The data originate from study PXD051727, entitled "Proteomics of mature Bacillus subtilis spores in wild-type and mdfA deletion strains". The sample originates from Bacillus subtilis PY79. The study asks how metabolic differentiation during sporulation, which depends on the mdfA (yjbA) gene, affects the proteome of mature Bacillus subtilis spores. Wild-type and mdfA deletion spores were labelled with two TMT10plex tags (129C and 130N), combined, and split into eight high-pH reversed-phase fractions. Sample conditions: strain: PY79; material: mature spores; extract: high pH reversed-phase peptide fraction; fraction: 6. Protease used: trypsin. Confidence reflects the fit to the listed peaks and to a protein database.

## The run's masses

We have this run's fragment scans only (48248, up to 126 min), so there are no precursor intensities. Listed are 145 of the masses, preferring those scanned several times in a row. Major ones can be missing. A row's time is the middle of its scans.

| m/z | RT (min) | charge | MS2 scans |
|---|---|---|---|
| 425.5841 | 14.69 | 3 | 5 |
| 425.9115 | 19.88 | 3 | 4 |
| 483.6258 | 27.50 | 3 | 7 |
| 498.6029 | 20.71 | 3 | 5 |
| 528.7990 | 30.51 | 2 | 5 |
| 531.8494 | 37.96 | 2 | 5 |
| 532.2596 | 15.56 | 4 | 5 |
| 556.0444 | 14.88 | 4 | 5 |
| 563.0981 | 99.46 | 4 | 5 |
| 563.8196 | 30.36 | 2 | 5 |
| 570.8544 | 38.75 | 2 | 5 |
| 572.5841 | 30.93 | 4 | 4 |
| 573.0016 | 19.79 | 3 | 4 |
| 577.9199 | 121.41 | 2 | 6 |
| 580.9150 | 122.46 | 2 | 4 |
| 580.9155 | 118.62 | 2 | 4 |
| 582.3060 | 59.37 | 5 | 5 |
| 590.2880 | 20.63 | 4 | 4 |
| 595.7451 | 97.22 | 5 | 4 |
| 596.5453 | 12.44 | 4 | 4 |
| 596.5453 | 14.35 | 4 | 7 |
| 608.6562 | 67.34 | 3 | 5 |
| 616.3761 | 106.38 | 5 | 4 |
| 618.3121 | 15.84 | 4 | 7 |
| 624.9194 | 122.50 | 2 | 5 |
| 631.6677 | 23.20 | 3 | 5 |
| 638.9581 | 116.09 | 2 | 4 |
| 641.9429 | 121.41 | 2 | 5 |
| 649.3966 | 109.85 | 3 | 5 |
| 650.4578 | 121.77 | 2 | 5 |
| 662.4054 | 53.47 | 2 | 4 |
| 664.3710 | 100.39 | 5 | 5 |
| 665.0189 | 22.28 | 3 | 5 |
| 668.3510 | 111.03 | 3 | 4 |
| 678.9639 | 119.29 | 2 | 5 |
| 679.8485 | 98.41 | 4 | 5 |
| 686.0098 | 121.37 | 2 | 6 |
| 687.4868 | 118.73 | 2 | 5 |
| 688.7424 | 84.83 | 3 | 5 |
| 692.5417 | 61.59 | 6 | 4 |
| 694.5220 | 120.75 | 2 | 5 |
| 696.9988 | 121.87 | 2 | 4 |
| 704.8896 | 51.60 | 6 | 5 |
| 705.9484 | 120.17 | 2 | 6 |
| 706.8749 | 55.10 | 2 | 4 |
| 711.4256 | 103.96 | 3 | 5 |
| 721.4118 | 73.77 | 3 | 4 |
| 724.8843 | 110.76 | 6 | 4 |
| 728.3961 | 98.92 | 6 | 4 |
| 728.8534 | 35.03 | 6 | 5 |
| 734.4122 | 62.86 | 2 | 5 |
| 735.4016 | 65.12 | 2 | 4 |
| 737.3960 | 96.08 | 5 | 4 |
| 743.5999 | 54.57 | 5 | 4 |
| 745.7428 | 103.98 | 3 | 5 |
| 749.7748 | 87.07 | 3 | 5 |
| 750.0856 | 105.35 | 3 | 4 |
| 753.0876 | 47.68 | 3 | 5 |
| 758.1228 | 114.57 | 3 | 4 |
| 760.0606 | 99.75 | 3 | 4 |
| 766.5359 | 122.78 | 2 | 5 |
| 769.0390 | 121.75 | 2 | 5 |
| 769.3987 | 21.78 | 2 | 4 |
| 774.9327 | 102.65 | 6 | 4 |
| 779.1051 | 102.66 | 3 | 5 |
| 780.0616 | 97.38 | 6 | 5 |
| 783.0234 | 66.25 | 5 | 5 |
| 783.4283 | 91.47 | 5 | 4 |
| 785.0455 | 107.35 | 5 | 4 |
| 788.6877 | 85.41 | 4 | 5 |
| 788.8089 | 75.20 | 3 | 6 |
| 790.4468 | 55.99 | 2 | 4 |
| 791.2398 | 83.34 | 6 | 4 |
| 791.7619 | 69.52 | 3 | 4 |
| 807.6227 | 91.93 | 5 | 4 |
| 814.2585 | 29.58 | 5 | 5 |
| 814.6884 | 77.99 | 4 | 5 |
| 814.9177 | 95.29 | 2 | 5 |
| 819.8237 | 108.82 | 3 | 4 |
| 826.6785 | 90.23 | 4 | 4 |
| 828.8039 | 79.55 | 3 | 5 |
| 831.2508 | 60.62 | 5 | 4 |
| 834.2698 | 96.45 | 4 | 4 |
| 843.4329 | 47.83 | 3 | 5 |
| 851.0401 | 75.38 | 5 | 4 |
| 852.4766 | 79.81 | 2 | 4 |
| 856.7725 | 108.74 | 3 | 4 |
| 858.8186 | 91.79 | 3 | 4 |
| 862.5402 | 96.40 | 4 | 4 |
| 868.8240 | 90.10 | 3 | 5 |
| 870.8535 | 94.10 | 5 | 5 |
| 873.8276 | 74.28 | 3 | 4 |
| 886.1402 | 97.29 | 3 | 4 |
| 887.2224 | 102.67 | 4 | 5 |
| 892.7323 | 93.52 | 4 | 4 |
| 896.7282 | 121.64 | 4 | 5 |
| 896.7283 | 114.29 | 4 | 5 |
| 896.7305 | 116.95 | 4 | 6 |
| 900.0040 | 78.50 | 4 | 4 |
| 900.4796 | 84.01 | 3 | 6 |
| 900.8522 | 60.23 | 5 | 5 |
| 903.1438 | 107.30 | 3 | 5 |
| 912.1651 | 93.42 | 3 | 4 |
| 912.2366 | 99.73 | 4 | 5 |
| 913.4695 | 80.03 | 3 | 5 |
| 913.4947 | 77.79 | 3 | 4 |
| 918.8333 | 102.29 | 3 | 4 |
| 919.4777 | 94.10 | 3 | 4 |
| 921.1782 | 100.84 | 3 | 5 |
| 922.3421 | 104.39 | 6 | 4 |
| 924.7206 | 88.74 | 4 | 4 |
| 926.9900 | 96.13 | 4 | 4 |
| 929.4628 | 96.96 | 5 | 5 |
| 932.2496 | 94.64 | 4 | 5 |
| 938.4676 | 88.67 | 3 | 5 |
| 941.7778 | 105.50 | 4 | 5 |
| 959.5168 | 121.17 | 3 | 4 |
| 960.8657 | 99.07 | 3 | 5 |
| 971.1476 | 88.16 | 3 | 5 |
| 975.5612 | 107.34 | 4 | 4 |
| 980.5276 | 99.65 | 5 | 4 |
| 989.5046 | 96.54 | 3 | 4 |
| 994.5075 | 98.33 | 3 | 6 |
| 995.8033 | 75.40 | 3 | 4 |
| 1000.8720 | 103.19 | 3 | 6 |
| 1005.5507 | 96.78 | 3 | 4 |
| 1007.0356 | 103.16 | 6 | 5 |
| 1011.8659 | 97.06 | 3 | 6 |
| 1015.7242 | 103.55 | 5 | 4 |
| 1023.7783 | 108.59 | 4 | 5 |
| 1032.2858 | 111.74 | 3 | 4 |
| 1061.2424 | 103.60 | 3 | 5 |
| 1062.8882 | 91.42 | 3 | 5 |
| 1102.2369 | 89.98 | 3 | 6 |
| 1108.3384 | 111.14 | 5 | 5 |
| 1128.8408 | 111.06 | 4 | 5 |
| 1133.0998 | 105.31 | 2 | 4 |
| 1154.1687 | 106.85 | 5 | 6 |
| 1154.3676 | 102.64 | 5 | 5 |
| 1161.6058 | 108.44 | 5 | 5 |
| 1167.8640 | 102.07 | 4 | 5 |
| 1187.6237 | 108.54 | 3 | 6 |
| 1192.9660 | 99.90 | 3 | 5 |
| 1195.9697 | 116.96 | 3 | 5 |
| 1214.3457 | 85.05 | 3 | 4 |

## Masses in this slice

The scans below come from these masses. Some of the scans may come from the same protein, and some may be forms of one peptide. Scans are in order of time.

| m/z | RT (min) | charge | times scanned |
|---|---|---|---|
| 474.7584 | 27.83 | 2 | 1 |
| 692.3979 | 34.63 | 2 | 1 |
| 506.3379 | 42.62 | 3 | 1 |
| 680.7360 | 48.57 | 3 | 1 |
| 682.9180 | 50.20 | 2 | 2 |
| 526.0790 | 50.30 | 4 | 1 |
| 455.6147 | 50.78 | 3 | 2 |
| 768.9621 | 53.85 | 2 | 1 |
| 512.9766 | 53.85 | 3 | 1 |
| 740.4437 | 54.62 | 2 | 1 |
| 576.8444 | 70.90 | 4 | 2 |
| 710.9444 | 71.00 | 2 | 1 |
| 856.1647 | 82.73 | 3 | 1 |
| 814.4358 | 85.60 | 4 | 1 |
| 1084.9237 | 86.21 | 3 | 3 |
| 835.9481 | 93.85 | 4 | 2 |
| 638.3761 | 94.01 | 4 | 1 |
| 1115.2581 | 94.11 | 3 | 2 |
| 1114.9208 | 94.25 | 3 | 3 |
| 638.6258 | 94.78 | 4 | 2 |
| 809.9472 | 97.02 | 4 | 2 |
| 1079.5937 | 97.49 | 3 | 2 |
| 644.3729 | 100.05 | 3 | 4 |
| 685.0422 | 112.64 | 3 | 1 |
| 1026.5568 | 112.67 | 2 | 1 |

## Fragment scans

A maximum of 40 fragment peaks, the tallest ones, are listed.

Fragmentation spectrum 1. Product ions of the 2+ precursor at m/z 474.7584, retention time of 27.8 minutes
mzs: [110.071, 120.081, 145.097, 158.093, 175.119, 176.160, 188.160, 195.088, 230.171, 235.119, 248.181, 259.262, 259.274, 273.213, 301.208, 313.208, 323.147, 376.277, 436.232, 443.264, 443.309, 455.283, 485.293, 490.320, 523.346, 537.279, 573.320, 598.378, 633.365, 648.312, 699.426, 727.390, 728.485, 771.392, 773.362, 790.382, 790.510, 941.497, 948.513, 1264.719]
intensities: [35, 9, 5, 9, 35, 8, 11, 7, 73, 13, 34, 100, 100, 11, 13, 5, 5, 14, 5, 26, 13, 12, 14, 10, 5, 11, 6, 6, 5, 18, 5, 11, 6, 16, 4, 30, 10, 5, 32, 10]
Labelled peaks: whole tag 230.171, y1+ 175.119, precursor+ 948.513, y6+ 648.312, b1+ 301.208, b3+ 455.283, a1+ 273.213, y1-NH3+ 158.093, immonium F 120.081
Top hit: [TMT6plex]-APGFGDR (probable, 90%)

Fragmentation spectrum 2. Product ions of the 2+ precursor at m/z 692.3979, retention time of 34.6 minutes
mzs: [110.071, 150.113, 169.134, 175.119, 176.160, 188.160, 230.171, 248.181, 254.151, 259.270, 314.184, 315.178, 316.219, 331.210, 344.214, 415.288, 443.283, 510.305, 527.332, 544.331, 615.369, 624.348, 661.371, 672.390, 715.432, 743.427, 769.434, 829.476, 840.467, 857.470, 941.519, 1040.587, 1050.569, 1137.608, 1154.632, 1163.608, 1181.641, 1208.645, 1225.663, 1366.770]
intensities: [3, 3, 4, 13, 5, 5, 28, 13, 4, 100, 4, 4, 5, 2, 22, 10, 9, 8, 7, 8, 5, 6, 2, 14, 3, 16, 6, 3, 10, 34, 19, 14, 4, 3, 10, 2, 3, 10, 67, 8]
Labelled peaks: b7+ 857.470, whole tag 230.171, b1+ 344.214, y10+ 941.519, b6+ 743.427, b5+ 672.390, y11+ 1040.587, y1+ 175.119, a2+ 415.288, y9+ 840.467, b2+ 443.283, y5-NH3+ 510.305, b3+ 544.331, y5+ 527.332, y8+ 769.434, y6-NH3+ 624.348, a1+ 316.219, b4+ 615.369, PVG internal 254.151, y3-NH3+ 314.184, a7+ 829.476, a6+ 715.432, y3+ 331.210
Top hit: [TMT6plex]-NVTAGANPVGVR (confident, 99%)

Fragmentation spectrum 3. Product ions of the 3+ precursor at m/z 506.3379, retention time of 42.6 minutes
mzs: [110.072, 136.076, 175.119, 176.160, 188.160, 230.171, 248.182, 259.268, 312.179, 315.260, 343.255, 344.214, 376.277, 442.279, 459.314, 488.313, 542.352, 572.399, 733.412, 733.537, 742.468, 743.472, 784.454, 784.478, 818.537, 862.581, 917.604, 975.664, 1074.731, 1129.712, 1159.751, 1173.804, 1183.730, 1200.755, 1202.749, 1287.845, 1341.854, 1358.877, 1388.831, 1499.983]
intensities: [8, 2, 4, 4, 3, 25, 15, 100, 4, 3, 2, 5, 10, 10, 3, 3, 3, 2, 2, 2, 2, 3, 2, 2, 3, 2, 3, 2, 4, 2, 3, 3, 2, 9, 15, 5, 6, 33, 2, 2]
Labelled peaks: whole tag 230.171, y1+ 376.277, b1+ 344.214, y5+ 1074.731, b3+ 542.352, y6+ 1173.804, y2+ 733.537, y3+ 862.581, y4+ 975.664, b5+ 784.478
Top hit: [TMT6plex]-NVVLEK[TMT6plex]K[TMT6plex] (probable, 90%)

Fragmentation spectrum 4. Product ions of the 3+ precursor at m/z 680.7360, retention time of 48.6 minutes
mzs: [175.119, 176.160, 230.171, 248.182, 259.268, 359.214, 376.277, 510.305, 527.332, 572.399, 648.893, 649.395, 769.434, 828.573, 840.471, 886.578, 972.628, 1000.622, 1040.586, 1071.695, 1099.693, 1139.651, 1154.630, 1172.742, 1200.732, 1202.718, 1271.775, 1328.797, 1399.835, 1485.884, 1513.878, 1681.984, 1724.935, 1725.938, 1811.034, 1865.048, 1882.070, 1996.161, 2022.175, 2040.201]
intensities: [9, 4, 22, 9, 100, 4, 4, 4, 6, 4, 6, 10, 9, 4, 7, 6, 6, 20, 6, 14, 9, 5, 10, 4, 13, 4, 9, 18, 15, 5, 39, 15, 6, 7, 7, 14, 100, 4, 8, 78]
Relative to scan 2, this peptide measures about 656.40 Da heavier. Recurring here: that scan's y1+, y5+, y8+, y9+ and y11+. Moved by the same mass: scan 2's b1+ to 1000.622 (b5+ here), b2+ to 1099.693 (b6+ here), b3+ to 1200.732 (b7+ here), b4+ to 1271.775 (b8+ here), b5+ to 1328.797 (b9+ here).
Labelled peaks: precursor+ 2040.201, b11+ 1513.878, whole tag 230.171, b5+ 1000.622, b9+ 1328.797, b10+ 1399.835, y15+ 1681.984, a6+ 1071.695, b7+ 1200.732, y12+ 1154.630, b6+ 1099.693, y8+ 769.434, y1+ 175.119, b8+ 1271.775, y9+ 840.471, b4+ 886.578, a5+ 972.628, y11+ 1040.586, y5+ 527.332, a11+ 1485.884, b1+ 359.214, y5-NH3+ 510.305, a7+ 1172.742
Top hit: [TMT6plex]-EGLK[TMT6plex]NVTAGANPVGVR (confident, 99%)

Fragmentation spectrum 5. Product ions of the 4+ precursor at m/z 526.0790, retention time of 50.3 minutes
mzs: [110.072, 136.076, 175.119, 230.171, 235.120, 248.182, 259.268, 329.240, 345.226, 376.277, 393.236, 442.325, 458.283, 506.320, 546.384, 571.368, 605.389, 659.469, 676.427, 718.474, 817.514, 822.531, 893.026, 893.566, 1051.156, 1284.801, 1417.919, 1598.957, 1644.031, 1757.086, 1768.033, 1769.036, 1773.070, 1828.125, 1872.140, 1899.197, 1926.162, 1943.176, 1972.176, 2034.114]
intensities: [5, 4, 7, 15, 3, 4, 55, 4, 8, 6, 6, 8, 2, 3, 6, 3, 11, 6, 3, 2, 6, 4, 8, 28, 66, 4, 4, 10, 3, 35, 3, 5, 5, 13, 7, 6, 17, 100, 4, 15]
Labelled peaks: precursor++ 1051.156, b9+ 1757.086, whole tag 230.171, b10+ 1828.125, y3+ 345.226, y1+ 175.119, y5+ 817.514, y11+ 1773.070, b7+ 1284.801, b1+ 329.240, b3+ 571.368, y10+ 1644.031, b2+ 458.283
Top hit: [TMT6plex]-VELIK[TMT6plex]QDK[TMT6plex]DAVR (confident, 99%)

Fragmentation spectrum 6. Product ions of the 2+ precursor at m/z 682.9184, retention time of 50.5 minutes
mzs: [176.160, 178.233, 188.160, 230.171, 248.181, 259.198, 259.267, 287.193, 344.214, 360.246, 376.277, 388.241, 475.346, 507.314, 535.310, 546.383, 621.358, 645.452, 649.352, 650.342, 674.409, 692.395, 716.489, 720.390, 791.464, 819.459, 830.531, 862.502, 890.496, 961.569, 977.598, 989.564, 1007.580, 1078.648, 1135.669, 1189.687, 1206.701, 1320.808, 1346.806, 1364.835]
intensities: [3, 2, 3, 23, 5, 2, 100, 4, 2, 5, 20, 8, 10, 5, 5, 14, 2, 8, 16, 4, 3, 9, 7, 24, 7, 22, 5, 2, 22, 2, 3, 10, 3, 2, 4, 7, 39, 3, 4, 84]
Labelled peaks: precursor+ 1364.835, b5+ 720.390, whole tag 230.171, b6+ 819.459, b7+ 890.496, y1+ 376.277, b4+ 649.352, y3+ 546.383, b8+ 989.564, y2+ 475.346, a5+ 692.395, y4+ 645.452, b2+ 388.241, y5+ 716.489, a6+ 791.464, b3+ 535.310, y6+ 830.531, a2+ 360.246, a3+ 507.314, b1+ 287.193, y7+ 977.598, precursor-NH3++ 674.409, a4+ 621.358, a8+ 961.569, y8+ 1078.648, a7+ 862.502, a1+ 259.198
Top hit: [TMT6plex]-GTFNAVAVK[TMT6plex] (confident, 99%)

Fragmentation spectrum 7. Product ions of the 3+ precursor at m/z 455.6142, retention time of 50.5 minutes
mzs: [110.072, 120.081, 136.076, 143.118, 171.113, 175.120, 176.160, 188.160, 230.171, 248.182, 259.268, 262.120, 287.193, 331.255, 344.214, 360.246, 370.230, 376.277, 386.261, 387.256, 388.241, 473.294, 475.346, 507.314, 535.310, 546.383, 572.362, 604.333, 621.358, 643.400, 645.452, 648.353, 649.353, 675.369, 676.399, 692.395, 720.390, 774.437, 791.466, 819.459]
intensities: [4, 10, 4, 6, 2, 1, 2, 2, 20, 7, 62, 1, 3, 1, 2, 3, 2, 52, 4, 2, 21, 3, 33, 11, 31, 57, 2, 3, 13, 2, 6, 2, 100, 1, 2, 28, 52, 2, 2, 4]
Same neutral mass as scan 6, in a different charge state and at about the same time. Recurring here: that scan's b3+, b4+, b5+, b6+, y1+, y2+, y3+ and y4+.
Labelled peaks: b4+ 649.353, y3+ 546.383, b5+ 720.390, y1+ 376.277, y2+ 475.346, b3+ 535.310, a5+ 692.395, b2+ 388.241, whole tag 230.171, a4+ 621.358, a3+ 507.314, immonium F 120.081, y4+ 645.452, AV-CO internal 143.118, b6+ 819.459, a2+ 360.246, b1+ 287.193, a6+ 791.466, AV internal 171.113, b2-H2O+ 370.230, FN internal 262.120
Top hit: [TMT6plex]-GTFNAVAVK[TMT6plex] (confident, 99%)

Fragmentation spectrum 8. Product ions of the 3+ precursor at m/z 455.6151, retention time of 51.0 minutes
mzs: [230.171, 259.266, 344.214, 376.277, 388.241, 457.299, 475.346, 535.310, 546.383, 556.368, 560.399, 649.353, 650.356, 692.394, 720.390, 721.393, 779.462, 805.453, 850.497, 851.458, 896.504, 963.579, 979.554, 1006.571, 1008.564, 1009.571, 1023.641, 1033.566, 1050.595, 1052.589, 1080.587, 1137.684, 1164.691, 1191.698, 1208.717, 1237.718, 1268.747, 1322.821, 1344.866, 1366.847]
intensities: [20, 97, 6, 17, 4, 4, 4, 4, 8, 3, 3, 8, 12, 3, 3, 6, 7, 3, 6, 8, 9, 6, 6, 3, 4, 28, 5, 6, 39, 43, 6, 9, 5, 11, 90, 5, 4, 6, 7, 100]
The same neutral mass as scan 6, in a different charge state. The peaks in common include scan 6's b2+, b3+, b4+, b5+, y1+, y2+ and y3+.
Labelled peaks: whole tag 230.171, y1+ 376.277, b4+ 649.353, y3+ 546.383, y2+ 475.346, b3+ 535.310, b2+ 388.241, a5+ 692.394, b5+ 720.390
Top hit: [TMT6plex]-GTFNAVAVK[TMT6plex] (probable, 90%)

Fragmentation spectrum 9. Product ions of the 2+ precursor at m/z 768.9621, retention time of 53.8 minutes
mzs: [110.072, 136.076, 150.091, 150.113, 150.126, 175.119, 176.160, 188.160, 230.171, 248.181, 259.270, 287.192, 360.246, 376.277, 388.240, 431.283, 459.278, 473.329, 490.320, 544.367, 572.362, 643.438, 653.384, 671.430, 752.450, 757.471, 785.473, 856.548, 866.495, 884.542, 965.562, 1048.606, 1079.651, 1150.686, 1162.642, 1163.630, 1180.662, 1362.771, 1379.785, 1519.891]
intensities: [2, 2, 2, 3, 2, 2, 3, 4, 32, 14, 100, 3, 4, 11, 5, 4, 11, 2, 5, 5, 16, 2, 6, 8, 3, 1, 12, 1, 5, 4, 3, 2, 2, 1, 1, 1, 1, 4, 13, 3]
Labelled peaks: whole tag 230.171, b4+ 572.362, b6+ 785.473, b3+ 459.278, y1+ 376.277, b5+ 671.430, y3+ 653.384, b2+ 388.240, y2+ 490.320, y5+ 866.495, a4+ 544.367, b7+ 884.542, a3+ 431.283, a2+ 360.246, y6+ 965.562, b1+ 287.192, y4+ 752.450, immonium Y 136.076, a5+ 643.438, a7+ 856.548
Top hit: [TMT6plex]-GTALVNVYNK[TMT6plex] (confident, 99%)

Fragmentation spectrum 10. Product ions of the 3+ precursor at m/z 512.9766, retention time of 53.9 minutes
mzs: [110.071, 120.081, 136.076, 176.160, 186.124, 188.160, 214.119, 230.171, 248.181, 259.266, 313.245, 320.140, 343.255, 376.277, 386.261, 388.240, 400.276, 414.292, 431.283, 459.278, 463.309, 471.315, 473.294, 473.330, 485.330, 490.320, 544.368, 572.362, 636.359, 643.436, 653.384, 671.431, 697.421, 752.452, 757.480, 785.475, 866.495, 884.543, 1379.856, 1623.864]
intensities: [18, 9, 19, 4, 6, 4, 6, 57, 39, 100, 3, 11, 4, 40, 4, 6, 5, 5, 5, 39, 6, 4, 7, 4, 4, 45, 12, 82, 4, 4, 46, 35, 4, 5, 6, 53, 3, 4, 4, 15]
Same neutral mass as scan 9, in a different charge state and at about the same time. Shared peaks include that scan's b5+, b6+, b7+, y1+, y2+, y3+, y4+ and y5+.
Labelled peaks: b4+ 572.362, whole tag 230.171, b6+ 785.475, y3+ 653.384, y2+ 490.320, y1+ 376.277, b3+ 459.278, b5+ 671.431, immonium Y 136.076, a4+ 544.368, y2-NH3+ 473.294, a6+ 757.480, VN internal 214.119, b2+ 388.240, VN-CO internal 186.124, a3+ 431.283, y4+ 752.452, b7+ 884.543, a5+ 643.436, y3-NH3+ 636.359, y5+ 866.495
Top hit: [TMT6plex]-GTALVNVYNK[TMT6plex] (confident, 99%)

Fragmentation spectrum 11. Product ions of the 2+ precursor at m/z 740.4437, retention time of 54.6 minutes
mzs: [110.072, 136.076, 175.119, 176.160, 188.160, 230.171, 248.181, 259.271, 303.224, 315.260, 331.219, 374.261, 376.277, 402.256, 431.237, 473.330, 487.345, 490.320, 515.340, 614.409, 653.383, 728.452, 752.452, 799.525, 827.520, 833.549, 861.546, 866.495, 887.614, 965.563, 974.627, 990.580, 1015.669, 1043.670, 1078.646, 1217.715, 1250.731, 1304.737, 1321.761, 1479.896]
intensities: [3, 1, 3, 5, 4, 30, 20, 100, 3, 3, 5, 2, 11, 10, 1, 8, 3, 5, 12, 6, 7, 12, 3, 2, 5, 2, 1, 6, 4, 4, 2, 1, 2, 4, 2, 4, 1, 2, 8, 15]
Against scan 10, this peptide measures about 57.04 Da lighter. The peaks in common include that scan's y1+, y2+, y3+, y4+ and y5+. Shifted by that mass: that scan's b4+ to 515.340 (b3+ here), b5+ to 614.409 (b4+ here), b6+ to 728.452 (b5+ here), b7+ to 827.520 (b6+ here).
Labelled peaks: whole tag 230.171, precursor+ 1479.896, b3+ 515.340, b5+ 728.452, y1+ 376.277, b2+ 402.256, y3+ 653.383, b4+ 614.409, y5+ 866.495, b6+ 827.520, b1+ 331.219, y2+ 490.320, y6+ 965.563, y4+ 752.452, a1+ 303.224, a3+ 487.345, a2+ 374.261, y7+ 1078.646, a6+ 799.525, immonium Y 136.076, b7+ 990.580
Top hit: [TMT6plex]-TALVNVYNK[TMT6plex] (probable, 90%)

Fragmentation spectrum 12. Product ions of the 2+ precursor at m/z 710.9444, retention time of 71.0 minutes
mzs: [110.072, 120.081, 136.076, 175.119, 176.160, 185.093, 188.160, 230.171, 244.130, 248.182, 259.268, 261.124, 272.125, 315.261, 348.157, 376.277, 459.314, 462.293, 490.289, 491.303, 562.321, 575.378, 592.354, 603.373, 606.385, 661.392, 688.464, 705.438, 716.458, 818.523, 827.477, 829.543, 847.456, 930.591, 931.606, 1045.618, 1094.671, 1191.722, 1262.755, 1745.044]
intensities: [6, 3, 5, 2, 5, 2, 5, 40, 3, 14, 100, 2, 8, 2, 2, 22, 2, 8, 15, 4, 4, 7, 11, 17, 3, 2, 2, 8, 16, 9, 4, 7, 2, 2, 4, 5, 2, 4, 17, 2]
Labelled peaks: whole tag 230.171, y1+ 376.277, b3+ 603.373, b4+ 716.458, b2+ 490.289, y3+ 592.354, y5+ 818.523, a2+ 462.293, y4+ 705.438, a3+ 575.378, b5+ 829.543, b7+ 1045.618, immonium Y 136.076, y6+ 931.606, y2+ 491.303, y7+ 1094.671, b6+ 930.591, a4+ 688.464
Top hit: [TMT6plex]-PYILITDK[TMT6plex] (confident, 99%)

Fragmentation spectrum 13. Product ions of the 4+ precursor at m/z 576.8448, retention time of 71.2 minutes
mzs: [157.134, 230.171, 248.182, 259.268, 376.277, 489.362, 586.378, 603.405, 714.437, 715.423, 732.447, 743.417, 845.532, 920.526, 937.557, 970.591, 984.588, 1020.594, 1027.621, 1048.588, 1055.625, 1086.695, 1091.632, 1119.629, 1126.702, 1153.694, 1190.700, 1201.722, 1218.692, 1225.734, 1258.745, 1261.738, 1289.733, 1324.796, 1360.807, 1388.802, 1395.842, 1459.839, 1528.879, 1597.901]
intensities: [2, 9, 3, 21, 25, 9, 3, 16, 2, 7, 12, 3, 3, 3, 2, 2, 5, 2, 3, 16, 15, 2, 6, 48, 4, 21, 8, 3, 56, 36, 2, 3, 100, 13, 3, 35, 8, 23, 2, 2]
Labelled peaks: b8+ 1289.733, b7+ 1218.692, b6+ 1119.629, b8-CH4SO+ 1225.734, b9+ 1388.802, y1+ 376.277, b10+ 1459.839, b5+ 1048.588, y3+ 603.405, b6-CH4SO+ 1055.625, b9-CH4SO+ 1324.796, y4+ 732.447, y2+ 489.362, whole tag 230.171, b10-CH4SO+ 1395.842, a7+ 1190.700, y4-NH3+ 715.423, a6+ 1091.632, b5-CH4SO+ 984.588, y3-NH3+ 586.378, a9+ 1360.807, b4+ 920.526, y5+ 845.532, a8+ 1261.738, y4-H2O+ 714.437, a5+ 1020.594
Top hit: [TMT6plex]-K[TMT6plex]GM[Oxidation]EQAVAVAIENLK[TMT6plex] (confident, 99%)

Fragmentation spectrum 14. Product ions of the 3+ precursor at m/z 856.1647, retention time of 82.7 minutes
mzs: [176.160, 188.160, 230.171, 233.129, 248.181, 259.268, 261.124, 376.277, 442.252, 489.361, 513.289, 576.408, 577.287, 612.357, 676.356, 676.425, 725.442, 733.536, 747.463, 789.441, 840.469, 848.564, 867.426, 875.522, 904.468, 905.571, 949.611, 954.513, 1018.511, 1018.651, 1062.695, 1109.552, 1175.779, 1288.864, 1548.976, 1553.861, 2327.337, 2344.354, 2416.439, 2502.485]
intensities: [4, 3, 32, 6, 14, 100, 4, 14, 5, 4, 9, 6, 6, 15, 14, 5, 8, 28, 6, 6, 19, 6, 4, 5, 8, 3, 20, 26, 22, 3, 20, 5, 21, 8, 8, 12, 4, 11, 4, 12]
Labelled peaks: whole tag 230.171, y2+ 733.536, b7-CH4SO+ 954.513, b7+ 1018.511, y6+ 1175.779, y4+ 949.611, y5+ 1062.695, b6-CH4SO+ 840.469, b4-CH4SO+ 612.357, y1+ 376.277, b4+ 676.356, b3-CH4SO+ 513.289, b6+ 904.468, y9+ 1548.976, b5-CH4SO+ 725.442, y7+ 1288.864, y3+ 848.564, b3+ 577.287, b5+ 789.441, b2-CH4SO+ 442.252
Top hit: [TMT6plex]-M[Oxidation]EAVLDNPYILITDK[TMT6plex]K[TMT6plex] (confident, 99%)

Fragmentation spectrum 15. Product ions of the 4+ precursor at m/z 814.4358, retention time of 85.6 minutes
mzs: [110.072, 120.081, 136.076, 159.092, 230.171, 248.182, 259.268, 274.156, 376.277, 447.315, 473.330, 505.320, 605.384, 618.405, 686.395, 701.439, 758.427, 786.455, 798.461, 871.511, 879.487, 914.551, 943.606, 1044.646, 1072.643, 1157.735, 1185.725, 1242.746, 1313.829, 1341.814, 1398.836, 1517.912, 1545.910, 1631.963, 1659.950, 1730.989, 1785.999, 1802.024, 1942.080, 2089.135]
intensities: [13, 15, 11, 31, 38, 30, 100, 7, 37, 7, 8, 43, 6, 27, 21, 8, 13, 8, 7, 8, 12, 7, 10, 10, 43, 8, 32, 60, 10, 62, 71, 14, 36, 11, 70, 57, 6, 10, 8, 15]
Labelled peaks: b9+ 1398.836, b11+ 1659.950, b8+ 1341.814, b7+ 1242.746, b12+ 1730.989, y2+ 505.320, b5+ 1072.643, whole tag 230.171, y1+ 376.277, b10+ 1545.910, b6+ 1185.725, immonium W 159.092, y3+ 618.405, b16+ 2089.135, immonium F 120.081, a10+ 1517.912, a11+ 1631.963, b13+ 1802.024, b4+ 943.606, a8+ 1313.829, a5+ 1044.646, y4-CH4SO+ 701.439, a6+ 1157.735, b15-H2O+ 1942.080
Top hit: [TMT6plex]-LK[TMT6plex]NEEIGVGFNAATGEWVN[Deamidated]M[Oxidation]IEK[TMT6plex] selected as M+1 (likely, 65%); else [TMT6plex]-LK[TMT6plex]NEEIGVGFN[Deamidated]AATGEWVNM[Oxidation]IEK[TMT6plex] selected as M+1 (unlikely, 5%)

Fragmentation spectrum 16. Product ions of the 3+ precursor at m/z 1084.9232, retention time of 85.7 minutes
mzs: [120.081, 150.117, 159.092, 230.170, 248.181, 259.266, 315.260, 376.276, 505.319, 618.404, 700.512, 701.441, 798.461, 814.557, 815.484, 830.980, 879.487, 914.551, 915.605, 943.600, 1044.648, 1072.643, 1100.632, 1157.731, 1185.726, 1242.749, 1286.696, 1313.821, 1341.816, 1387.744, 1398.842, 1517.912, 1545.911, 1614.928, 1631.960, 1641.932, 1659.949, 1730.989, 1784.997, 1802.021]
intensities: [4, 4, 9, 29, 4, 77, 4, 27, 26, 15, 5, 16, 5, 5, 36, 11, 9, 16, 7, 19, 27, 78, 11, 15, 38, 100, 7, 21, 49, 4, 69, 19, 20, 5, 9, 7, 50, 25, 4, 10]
Labelled peaks: b7+ 1242.749, b5+ 1072.643, b9+ 1398.842, b11+ 1659.949, b8+ 1341.816, b6+ 1185.726, y5-CH4SO+ 815.484, whole tag 230.170, a5+ 1044.648, y1+ 376.276, y2+ 505.319, b12+ 1730.989, a8+ 1313.821, b10+ 1545.911, a10+ 1517.912, b4+ 943.600, y4-CH4SO+ 701.441, y6-CH4SO+ 914.551, y3+ 618.404, a6+ 1157.731, y7-CH4SO+ 1100.632, b13+ 1802.021, a11+ 1631.960, y5+ 879.487, immonium W 159.092, y9-CH4SO+ 1286.696, a4+ 915.605, b11-H2O+ 1641.932, b3+ 814.557, b2+ 700.512, y10-CH4SO+ 1387.744, b13-NH3+ 1784.997, a1+ 315.260, immonium F 120.081
Top hit: [TMT6plex]-LK[TMT6plex]NEEIGVGFNAATGEWVNM[Oxidation]IEK[TMT6plex] (confident, 99%)

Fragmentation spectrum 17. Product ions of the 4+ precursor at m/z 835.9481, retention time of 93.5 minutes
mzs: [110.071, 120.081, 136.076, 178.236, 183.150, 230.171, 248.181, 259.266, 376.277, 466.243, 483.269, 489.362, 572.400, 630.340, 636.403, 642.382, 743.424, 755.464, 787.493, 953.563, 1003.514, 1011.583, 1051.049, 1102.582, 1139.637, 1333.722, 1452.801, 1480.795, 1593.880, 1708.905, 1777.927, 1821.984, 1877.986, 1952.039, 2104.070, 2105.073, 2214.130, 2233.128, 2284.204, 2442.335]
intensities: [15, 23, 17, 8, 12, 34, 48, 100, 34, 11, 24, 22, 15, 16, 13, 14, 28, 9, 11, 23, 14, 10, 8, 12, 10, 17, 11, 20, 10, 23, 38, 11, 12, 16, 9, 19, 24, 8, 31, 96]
Labelled peaks: b16-H2O+ 1777.927, y1+ 376.277, whole tag 230.171, b20+ 2214.130, b15+ 1708.905, immonium F 120.081, y2+ 489.362, b13+ 1480.795, immonium Y 136.076, b12+ 1333.722, b18+ 1952.039, b11-NH3++ 630.340, immonium H 110.071, y3-CH4SO+ 572.400, b5+ 642.382, y3+ 636.403, b17-NH3+ 1877.986, y5-CH4SO+ 787.493, a13+ 1452.801, b10+ 1139.637, b9+ 1011.583, b14+ 1593.880, b6+ 755.464
Top hit: [TMT6plex]-GAGNLLGAQQHGFIDSVGFDLYSQM[Oxidation]LK[TMT6plex] (probable, 90%)

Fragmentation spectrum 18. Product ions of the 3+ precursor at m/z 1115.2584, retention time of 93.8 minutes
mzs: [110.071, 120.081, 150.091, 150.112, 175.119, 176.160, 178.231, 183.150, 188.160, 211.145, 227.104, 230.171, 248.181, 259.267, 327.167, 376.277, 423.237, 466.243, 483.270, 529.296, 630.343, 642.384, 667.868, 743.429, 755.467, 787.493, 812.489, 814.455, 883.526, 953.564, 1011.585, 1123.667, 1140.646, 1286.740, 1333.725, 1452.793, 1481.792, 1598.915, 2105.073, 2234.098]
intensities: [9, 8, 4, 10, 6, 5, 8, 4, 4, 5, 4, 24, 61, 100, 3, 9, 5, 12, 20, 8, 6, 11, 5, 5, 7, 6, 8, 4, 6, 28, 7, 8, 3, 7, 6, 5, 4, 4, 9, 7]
Labelled peaks: whole tag 230.171, b5+ 642.384, y1+ 376.277, immonium H 110.071, b7+ 812.489, immonium F 120.081, b4+ 529.296, b6+ 755.467, b9+ 1011.585, b12+ 1333.725, y5-CH4SO+ 787.493, b11-NH3++ 630.343, b8+ 883.526
Top hit: [TMT6plex]-GAGNLLGAQQHGFIDSVGFDLYSQM[Oxidation]LK[TMT6plex] selected as M+3 (probable, 85%); else [TMT6plex]-GAGNLLGAQQ[Deamidated]HGFIDSVGFDLYSQM[Oxidation]LK[TMT6plex] selected as M+2 (unlikely, 5%)
A deamidated peptide is hard to tell from a heavier isotope of the unmodified one.

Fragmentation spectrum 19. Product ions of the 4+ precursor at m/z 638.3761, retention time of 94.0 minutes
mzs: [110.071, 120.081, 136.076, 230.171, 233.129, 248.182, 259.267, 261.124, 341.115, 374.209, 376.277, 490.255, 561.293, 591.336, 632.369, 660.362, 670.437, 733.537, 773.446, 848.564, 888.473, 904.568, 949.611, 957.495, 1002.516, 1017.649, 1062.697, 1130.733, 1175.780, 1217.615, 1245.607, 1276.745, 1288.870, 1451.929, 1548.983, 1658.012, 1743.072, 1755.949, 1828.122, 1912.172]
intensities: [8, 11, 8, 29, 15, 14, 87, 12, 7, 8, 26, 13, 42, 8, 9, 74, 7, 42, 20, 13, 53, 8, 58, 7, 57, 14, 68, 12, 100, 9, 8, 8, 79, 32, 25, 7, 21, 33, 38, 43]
Relative to scan 14, the neutral mass is about 16.00 Da lighter. Recurring here: scan 14's y1+, y2+, y3+, y4+, y5+, y6+, y7+ and y9+. Moved by the same mass: that scan's b3+ to 561.293, b4+ to 660.362, b5+ to 773.446, b6+ to 888.473, b7+ to 1002.516.
Labelled peaks: y6+ 1175.780, y7+ 1288.870, b4+ 660.362, y5+ 1062.697, y4+ 949.611, b7+ 1002.516, b6+ 888.473, b3+ 561.293, y2+ 733.537, y8+ 1451.929, whole tag 230.171, y1+ 376.277, y9+ 1548.983, b5+ 773.446, PY-CO internal 233.129, y3+ 848.564, b2+ 490.255, PY internal 261.124, a4+ 632.369, immonium Y 136.076, b9-NH3+ 1245.607, PYI internal 374.209
Top hit: [TMT6plex]-MEAVLDNPYILITDK[TMT6plex]K[TMT6plex] (confident, 99%)

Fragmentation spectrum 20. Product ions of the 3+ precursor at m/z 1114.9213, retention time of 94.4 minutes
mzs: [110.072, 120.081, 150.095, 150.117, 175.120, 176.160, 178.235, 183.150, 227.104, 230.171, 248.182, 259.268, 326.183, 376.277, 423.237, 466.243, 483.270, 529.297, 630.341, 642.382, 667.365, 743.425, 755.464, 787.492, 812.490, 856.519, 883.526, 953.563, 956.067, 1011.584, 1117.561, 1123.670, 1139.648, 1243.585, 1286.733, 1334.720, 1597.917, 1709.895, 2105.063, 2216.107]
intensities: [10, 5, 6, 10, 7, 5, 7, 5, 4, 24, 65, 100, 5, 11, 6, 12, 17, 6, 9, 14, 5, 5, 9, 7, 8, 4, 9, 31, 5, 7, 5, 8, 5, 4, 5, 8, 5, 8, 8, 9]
Labelled peaks: whole tag 230.171, b5+ 642.382, y1+ 376.277, immonium H 110.072, b8+ 883.526, b6+ 755.464, b11-NH3++ 630.341, b7+ 812.490, b9+ 1011.584, y5-CH4SO+ 787.492, b4+ 529.297, immonium F 120.081, b10+ 1139.648, b12++ 667.365
Top hit: [TMT6plex]-GAGNLLGAQQHGFIDSVGFDLYSQM[Oxidation]LK[TMT6plex] selected as M+2 (probable, 90%)

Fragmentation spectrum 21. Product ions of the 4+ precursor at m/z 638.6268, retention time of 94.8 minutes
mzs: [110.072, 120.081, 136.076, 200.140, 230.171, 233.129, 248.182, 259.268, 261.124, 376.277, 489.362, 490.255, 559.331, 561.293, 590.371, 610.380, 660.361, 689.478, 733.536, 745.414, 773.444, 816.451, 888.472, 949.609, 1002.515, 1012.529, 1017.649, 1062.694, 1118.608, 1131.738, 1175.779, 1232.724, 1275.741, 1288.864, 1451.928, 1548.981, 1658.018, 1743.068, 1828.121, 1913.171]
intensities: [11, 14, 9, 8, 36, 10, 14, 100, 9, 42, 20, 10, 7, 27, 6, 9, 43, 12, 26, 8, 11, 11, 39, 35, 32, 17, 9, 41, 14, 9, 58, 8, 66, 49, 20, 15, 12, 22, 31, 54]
Labelled peaks: precursor++ 1275.741, y6+ 1175.779, y7+ 1288.864, b4+ 660.361, y1+ 376.277, y5+ 1062.694, b6+ 888.472, whole tag 230.171, y4+ 949.609, b7+ 1002.515, b3+ 561.293, y2+ 733.536, y8+ 1451.928, y9+ 1548.981, b5+ 773.444, b2+ 490.255, PY-CO internal 233.129, immonium Y 136.076, PY internal 261.124
Top hit: [TMT6plex]-MEAVLDNPYILITDK[TMT6plex]K[TMT6plex] selected as M+1 (confident, 99%)

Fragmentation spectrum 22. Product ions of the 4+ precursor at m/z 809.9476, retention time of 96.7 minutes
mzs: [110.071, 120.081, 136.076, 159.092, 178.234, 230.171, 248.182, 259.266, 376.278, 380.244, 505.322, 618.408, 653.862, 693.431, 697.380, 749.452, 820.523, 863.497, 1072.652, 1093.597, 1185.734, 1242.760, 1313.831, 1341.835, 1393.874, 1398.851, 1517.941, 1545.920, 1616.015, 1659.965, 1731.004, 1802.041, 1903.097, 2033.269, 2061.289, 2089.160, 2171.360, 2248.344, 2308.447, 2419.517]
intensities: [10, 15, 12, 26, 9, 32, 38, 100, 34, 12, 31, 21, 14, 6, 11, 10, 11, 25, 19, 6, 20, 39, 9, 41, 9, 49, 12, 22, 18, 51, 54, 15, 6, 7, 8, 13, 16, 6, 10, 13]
Against scan 16, this peptide measures about 15.99 Da lighter. The peaks in common include that scan's b9+, b10+, b11+, b12+, b13+, y1+, y2+ and y3+. Moved by the same mass: that scan's y5+ to 863.497.
Labelled peaks: b12+ 1731.004, b11+ 1659.965, b9+ 1398.851, b8+ 1341.835, b7+ 1242.760, y1+ 376.278, whole tag 230.171, y2+ 505.322, immonium W 159.092, y5+ 863.497, b10+ 1545.920, y3+ 618.408, b6+ 1185.734, b5+ 1072.652, immonium F 120.081, b13+ 1802.041, b16+ 2089.160, y4+ 749.452, a8+ 1313.831, b14+ 1903.097
Top hit: [TMT6plex]-LK[TMT6plex]NEEIGVGFNAATGEWVNMIEK[TMT6plex] (confident, 99%)

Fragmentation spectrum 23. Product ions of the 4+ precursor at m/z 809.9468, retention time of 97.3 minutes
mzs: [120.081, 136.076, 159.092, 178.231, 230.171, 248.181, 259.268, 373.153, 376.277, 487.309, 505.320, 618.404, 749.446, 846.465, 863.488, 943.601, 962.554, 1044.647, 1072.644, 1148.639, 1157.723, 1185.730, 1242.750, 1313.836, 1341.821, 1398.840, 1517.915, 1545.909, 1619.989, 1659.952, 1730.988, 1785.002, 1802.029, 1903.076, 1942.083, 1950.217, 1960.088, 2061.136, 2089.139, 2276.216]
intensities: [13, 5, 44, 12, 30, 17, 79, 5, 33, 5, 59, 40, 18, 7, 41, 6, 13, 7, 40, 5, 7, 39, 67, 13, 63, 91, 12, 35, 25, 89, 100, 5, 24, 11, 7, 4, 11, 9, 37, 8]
Same precursor as scan 22. The peaks in common include that scan's b13+, b14+, b16+, y1+, y2+, y3+, y4+ and y5+.
Labelled peaks: b12+ 1730.988, b9+ 1398.840, b11+ 1659.952, b7+ 1242.750, b8+ 1341.821, y2+ 505.320, immonium W 159.092, y5+ 863.488, y3+ 618.404, b5+ 1072.644, b6+ 1185.730, b16+ 2089.139, b10+ 1545.909, y1+ 376.277, whole tag 230.171, b13+ 1802.029, y4+ 749.446, immonium F 120.081, y6+ 962.554, a10+ 1517.915, b15+ 1960.088, b14+ 1903.076, a16+ 2061.136, a5+ 1044.647, b15-H2O+ 1942.083, y5-NH3+ 846.465, b4+ 943.601, b13-NH3+ 1785.002, GEW internal 373.153, y7+ 1148.639, y2-H2O+ 487.309
Top hit: [TMT6plex]-LK[TMT6plex]NEEIGVGFNAATGEWVNMIEK[TMT6plex] (confident, 99%)

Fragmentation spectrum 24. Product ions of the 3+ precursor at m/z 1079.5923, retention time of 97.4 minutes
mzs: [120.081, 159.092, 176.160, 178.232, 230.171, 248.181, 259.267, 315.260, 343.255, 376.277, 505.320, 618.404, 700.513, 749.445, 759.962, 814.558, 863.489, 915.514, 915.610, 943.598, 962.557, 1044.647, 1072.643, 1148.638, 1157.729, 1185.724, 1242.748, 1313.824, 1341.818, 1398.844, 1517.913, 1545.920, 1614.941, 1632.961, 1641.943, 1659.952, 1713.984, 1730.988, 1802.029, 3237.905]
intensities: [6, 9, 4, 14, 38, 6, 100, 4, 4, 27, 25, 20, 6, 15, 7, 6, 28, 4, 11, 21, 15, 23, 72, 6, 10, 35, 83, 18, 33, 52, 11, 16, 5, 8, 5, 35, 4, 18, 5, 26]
Same neutral mass as scan 23, in a different charge state and at about the same time. Recurring here: that scan's b13+, y1+, y2+, y3+, y4+, y5+, y6+ and y7+.
Labelled peaks: b7+ 1242.748, b5+ 1072.643, b9+ 1398.844, whole tag 230.171, b6+ 1185.724, b11+ 1659.952, b8+ 1341.818, y5+ 863.489, y1+ 376.277, y2+ 505.320, a5+ 1044.647, b4+ 943.598, y3+ 618.404, a8+ 1313.824, b12+ 1730.988, b10+ 1545.920, y4+ 749.445, y6+ 962.557, a10+ 1517.913, a4+ 915.610, a6+ 1157.729, immonium W 159.092, y7+ 1148.638, immonium F 120.081, b2+ 700.513, b3+ 814.558, b11-H2O+ 1641.943, b13+ 1802.029, a1+ 315.260, b1+ 343.255
Top hit: [TMT6plex]-LK[TMT6plex]NEEIGVGFNAATGEWVNMIEK[TMT6plex] (confident, 99%)

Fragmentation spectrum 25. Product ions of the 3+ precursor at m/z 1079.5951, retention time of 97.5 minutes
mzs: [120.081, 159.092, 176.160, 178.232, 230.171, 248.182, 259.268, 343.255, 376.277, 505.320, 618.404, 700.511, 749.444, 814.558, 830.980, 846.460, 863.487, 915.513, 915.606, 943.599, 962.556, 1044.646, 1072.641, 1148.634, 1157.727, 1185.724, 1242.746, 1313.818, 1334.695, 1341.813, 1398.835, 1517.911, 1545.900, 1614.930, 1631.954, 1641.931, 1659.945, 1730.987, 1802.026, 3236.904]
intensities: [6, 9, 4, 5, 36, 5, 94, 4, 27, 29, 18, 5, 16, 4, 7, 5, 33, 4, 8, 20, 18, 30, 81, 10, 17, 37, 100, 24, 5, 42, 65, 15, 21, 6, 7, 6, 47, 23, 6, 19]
Same neutral mass as scan 22, at another charge. The peaks in common include scan 22's b11+, b12+, b13+, y1+, y2+, y3+, y4+ and y5+.
Labelled peaks: b7+ 1242.746, b5+ 1072.641, b9+ 1398.835, b11+ 1659.945, b8+ 1341.813, b6+ 1185.724, whole tag 230.171, y5+ 863.487, a5+ 1044.646, y2+ 505.320, y1+ 376.277, a8+ 1313.818, b12+ 1730.987, b10+ 1545.900, b4+ 943.599, y3+ 618.404, y6+ 962.556, a6+ 1157.727, y4+ 749.444, a10+ 1517.911, y7+ 1148.634, immonium W 159.092, a4+ 915.606, a11+ 1631.954, b13+ 1802.026, immonium F 120.081, b11-H2O+ 1641.931, b2+ 700.511, y5-NH3+ 846.460, y9+ 1334.695, b3+ 814.558, b1+ 343.255
Top hit: [TMT6plex]-LK[TMT6plex]NEEIGVGFNAATGEWVNMIEK[TMT6plex] (confident, 99%)

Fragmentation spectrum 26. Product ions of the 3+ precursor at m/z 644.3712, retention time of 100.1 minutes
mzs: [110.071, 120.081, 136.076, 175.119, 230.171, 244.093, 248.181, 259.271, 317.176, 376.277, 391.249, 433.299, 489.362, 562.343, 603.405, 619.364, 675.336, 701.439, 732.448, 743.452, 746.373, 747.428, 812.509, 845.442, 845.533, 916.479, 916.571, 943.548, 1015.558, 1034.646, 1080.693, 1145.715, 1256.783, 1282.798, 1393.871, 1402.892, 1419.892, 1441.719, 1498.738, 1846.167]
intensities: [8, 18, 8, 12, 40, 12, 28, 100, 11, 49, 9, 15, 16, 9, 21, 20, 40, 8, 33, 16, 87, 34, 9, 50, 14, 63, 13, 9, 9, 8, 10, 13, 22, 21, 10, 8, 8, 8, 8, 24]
Compared with scan 13, the neutral mass is about 373.26 Da lighter. Shared peaks include that scan's y1+, y2+, y3+, y4+ and y5+. Shifted by that mass: scan 13's b5+ to 675.336 (b4+ here), b6+ to 746.373 (b5+ here), b7+ to 845.442 (b6+ here), b8+ to 916.479 (b7+ here), b9+ to 1015.558 (b8+ here).
Labelled peaks: b5+ 746.373, b7+ 916.479, b6+ 845.442, y1+ 376.277, b4+ 675.336, whole tag 230.171, y4+ 732.448, y10+ 1256.783, y3+ 603.405, y2+ 489.362, y5+ 845.533, y6+ 916.571, EN internal 244.093, b8+ 1015.558
Top hit: [TMT6plex]-GMEQAVAVAIENLK[TMT6plex] (confident, 99%)

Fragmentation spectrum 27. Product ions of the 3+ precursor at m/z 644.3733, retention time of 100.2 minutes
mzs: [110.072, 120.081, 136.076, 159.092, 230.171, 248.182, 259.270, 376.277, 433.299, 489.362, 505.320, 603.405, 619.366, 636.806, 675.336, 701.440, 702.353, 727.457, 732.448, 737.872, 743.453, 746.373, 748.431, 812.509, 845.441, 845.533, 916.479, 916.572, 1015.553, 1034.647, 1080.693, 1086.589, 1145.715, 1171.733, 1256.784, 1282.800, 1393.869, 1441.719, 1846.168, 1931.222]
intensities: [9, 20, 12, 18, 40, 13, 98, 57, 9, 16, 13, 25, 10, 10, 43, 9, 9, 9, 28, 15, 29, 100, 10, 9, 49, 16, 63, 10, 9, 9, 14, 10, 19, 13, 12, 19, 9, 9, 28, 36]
The same precursor as scan 26 and at about the same time. Shared peaks include that scan's b8+, y1+, y2+, y3+, y4+, y5+, y6+ and y10+.
Labelled peaks: b5+ 746.373, b7+ 916.479, y1+ 376.277, b6+ 845.441, b4+ 675.336, whole tag 230.171, y4+ 732.448, y3+ 603.405, y2+ 489.362, y5+ 845.533, y10+ 1256.784, b9+ 1086.589, y6+ 916.572, b8+ 1015.553
Top hit: [TMT6plex]-GMEQAVAVAIENLK[TMT6plex] (confident, 99%)

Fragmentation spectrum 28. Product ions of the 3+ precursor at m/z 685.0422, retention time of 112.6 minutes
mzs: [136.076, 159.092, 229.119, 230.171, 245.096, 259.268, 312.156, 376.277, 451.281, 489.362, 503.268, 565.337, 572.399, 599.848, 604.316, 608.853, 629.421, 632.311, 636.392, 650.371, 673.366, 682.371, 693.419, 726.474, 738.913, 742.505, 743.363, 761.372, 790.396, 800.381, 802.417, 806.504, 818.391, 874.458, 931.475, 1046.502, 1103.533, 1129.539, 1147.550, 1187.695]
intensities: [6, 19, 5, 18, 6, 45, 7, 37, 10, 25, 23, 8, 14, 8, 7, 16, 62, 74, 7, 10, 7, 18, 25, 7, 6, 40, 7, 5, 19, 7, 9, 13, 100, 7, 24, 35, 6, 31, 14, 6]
Labelled peaks: b5+ 818.391, b4+ 632.311, y4-CH4SO+ 629.421, y5-CH4SO+ 742.505, y1+ 376.277, b7+ 1046.502, b8-H2O+ 1129.539, y4+ 693.419, y2+ 489.362, b6+ 931.475, b3+ 503.268, a5+ 790.396, immonium W 159.092, whole tag 230.171, y3-CH4SO+ 572.399, b8+ 1147.550, y5+ 806.504, a4+ 604.316, y3+ 636.392, b5-H2O+ 800.381, LD internal 229.119
Top hit: [TMT6plex]-SADEWLDTVLGM[Oxidation]LK[TMT6plex] selected as M+1 (confident, 99%)

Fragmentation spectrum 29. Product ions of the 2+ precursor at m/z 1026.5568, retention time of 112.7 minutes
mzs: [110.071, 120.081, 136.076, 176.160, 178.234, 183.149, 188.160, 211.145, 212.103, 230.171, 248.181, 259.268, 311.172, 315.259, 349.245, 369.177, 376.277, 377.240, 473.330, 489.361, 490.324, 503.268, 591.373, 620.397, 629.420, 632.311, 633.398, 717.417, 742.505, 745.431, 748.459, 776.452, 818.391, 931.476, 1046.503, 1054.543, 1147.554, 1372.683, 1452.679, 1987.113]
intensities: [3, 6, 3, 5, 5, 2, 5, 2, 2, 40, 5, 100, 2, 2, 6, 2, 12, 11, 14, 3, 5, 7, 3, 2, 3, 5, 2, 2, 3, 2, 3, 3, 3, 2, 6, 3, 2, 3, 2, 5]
Labelled peaks: whole tag 230.171, y1+ 376.277, b3+ 503.268, b7+ 1046.503, b4+ 632.311, b5+ 818.391, y4-CH4SO+ 629.420, y5-CH4SO+ 742.505, y2+ 489.361, b8+ 1147.554, b6+ 931.476
Top hit: [TMT6plex]-SADEWLDTVLGM[Oxidation]LK[TMT6plex] (probable, 90%)

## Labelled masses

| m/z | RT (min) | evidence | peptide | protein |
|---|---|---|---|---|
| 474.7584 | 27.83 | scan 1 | [TMT6plex]-APGFGDR | groEL |
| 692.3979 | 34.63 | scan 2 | [TMT6plex]-NVTAGANPVGVR | groEL |
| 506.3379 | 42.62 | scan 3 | [TMT6plex]-NVVLEK[TMT6plex]K[TMT6plex] | groEL |
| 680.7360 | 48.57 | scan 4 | [TMT6plex]-EGLK[TMT6plex]NVTAGANPVGVR | groEL |
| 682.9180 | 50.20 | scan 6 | [TMT6plex]-GTFNAVAVK[TMT6plex] | groEL |
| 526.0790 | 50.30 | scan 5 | [TMT6plex]-VELIK[TMT6plex]QDK[TMT6plex]DAVR | mfd |
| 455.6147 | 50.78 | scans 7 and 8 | [TMT6plex]-GTFNAVAVK[TMT6plex] | groEL |
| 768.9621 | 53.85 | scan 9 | [TMT6plex]-GTALVNVYNK[TMT6plex] | groEL |
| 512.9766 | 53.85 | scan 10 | [TMT6plex]-GTALVNVYNK[TMT6plex] | groEL |
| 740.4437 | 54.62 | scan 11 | [TMT6plex]-TALVNVYNK[TMT6plex] | groEL |
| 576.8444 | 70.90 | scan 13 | [TMT6plex]-K[TMT6plex]GM[Oxidation]EQAVAVAIENLK[TMT6plex] | groEL |
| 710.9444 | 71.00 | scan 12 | [TMT6plex]-PYILITDK[TMT6plex] | groEL |
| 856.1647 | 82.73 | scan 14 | [TMT6plex]-M[Oxidation]EAVLDNPYILITDK[TMT6plex]K[TMT6plex] | groEL |
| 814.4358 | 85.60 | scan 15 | [TMT6plex]-LK[TMT6plex]NEEIGVGFNAATGEWVN[Deamidated]M[Oxidation]IEK[TMT6plex] selected as M+1 (uncertain) | groEL, if the peptide is right |
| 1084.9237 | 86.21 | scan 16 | [TMT6plex]-LK[TMT6plex]NEEIGVGFNAATGEWVNM[Oxidation]IEK[TMT6plex] | groEL |
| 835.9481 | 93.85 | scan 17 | [TMT6plex]-GAGNLLGAQQHGFIDSVGFDLYSQM[Oxidation]LK[TMT6plex] | mfd |
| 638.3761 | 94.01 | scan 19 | [TMT6plex]-MEAVLDNPYILITDK[TMT6plex]K[TMT6plex] | groEL |
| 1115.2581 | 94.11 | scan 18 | [TMT6plex]-GAGNLLGAQQHGFIDSVGFDLYSQM[Oxidation]LK[TMT6plex] selected as M+3 | mfd |
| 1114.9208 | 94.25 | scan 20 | [TMT6plex]-GAGNLLGAQQHGFIDSVGFDLYSQM[Oxidation]LK[TMT6plex] selected as M+2 | mfd |
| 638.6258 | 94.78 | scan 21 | [TMT6plex]-MEAVLDNPYILITDK[TMT6plex]K[TMT6plex] selected as M+1 | groEL |
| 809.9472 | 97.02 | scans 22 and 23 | [TMT6plex]-LK[TMT6plex]NEEIGVGFNAATGEWVNMIEK[TMT6plex] | groEL |
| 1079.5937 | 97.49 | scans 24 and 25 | [TMT6plex]-LK[TMT6plex]NEEIGVGFNAATGEWVNMIEK[TMT6plex] | groEL |
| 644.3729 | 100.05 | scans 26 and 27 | [TMT6plex]-GMEQAVAVAIENLK[TMT6plex] | groEL |
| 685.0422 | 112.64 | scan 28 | [TMT6plex]-SADEWLDTVLGM[Oxidation]LK[TMT6plex] selected as M+1 | mfd |
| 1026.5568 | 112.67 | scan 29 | [TMT6plex]-SADEWLDTVLGM[Oxidation]LK[TMT6plex] | mfd |

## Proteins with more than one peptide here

- Scans 1, 2, 3, 4, 6, 7, 8, 9, 10, 11, 12, 13, 14, 16, 19, 21, 22, 23, 24, 25, 26 and 27: 12 peptides of Chaperonin GroEL (groEL, P28598). These scans cover residues 36-42, 101-131, 209-224, 267-282, 414-423 and 466-488 of its 544 residues. Scan 15 may belong here too.
- Scans 5, 17, 18, 20, 28 and 29: 3 peptides of Transcription-repair-coupling factor (mfd, P37474). These scans cover residues 977-1003, 1094-1105 and 1151-1164 of its 1177 residues.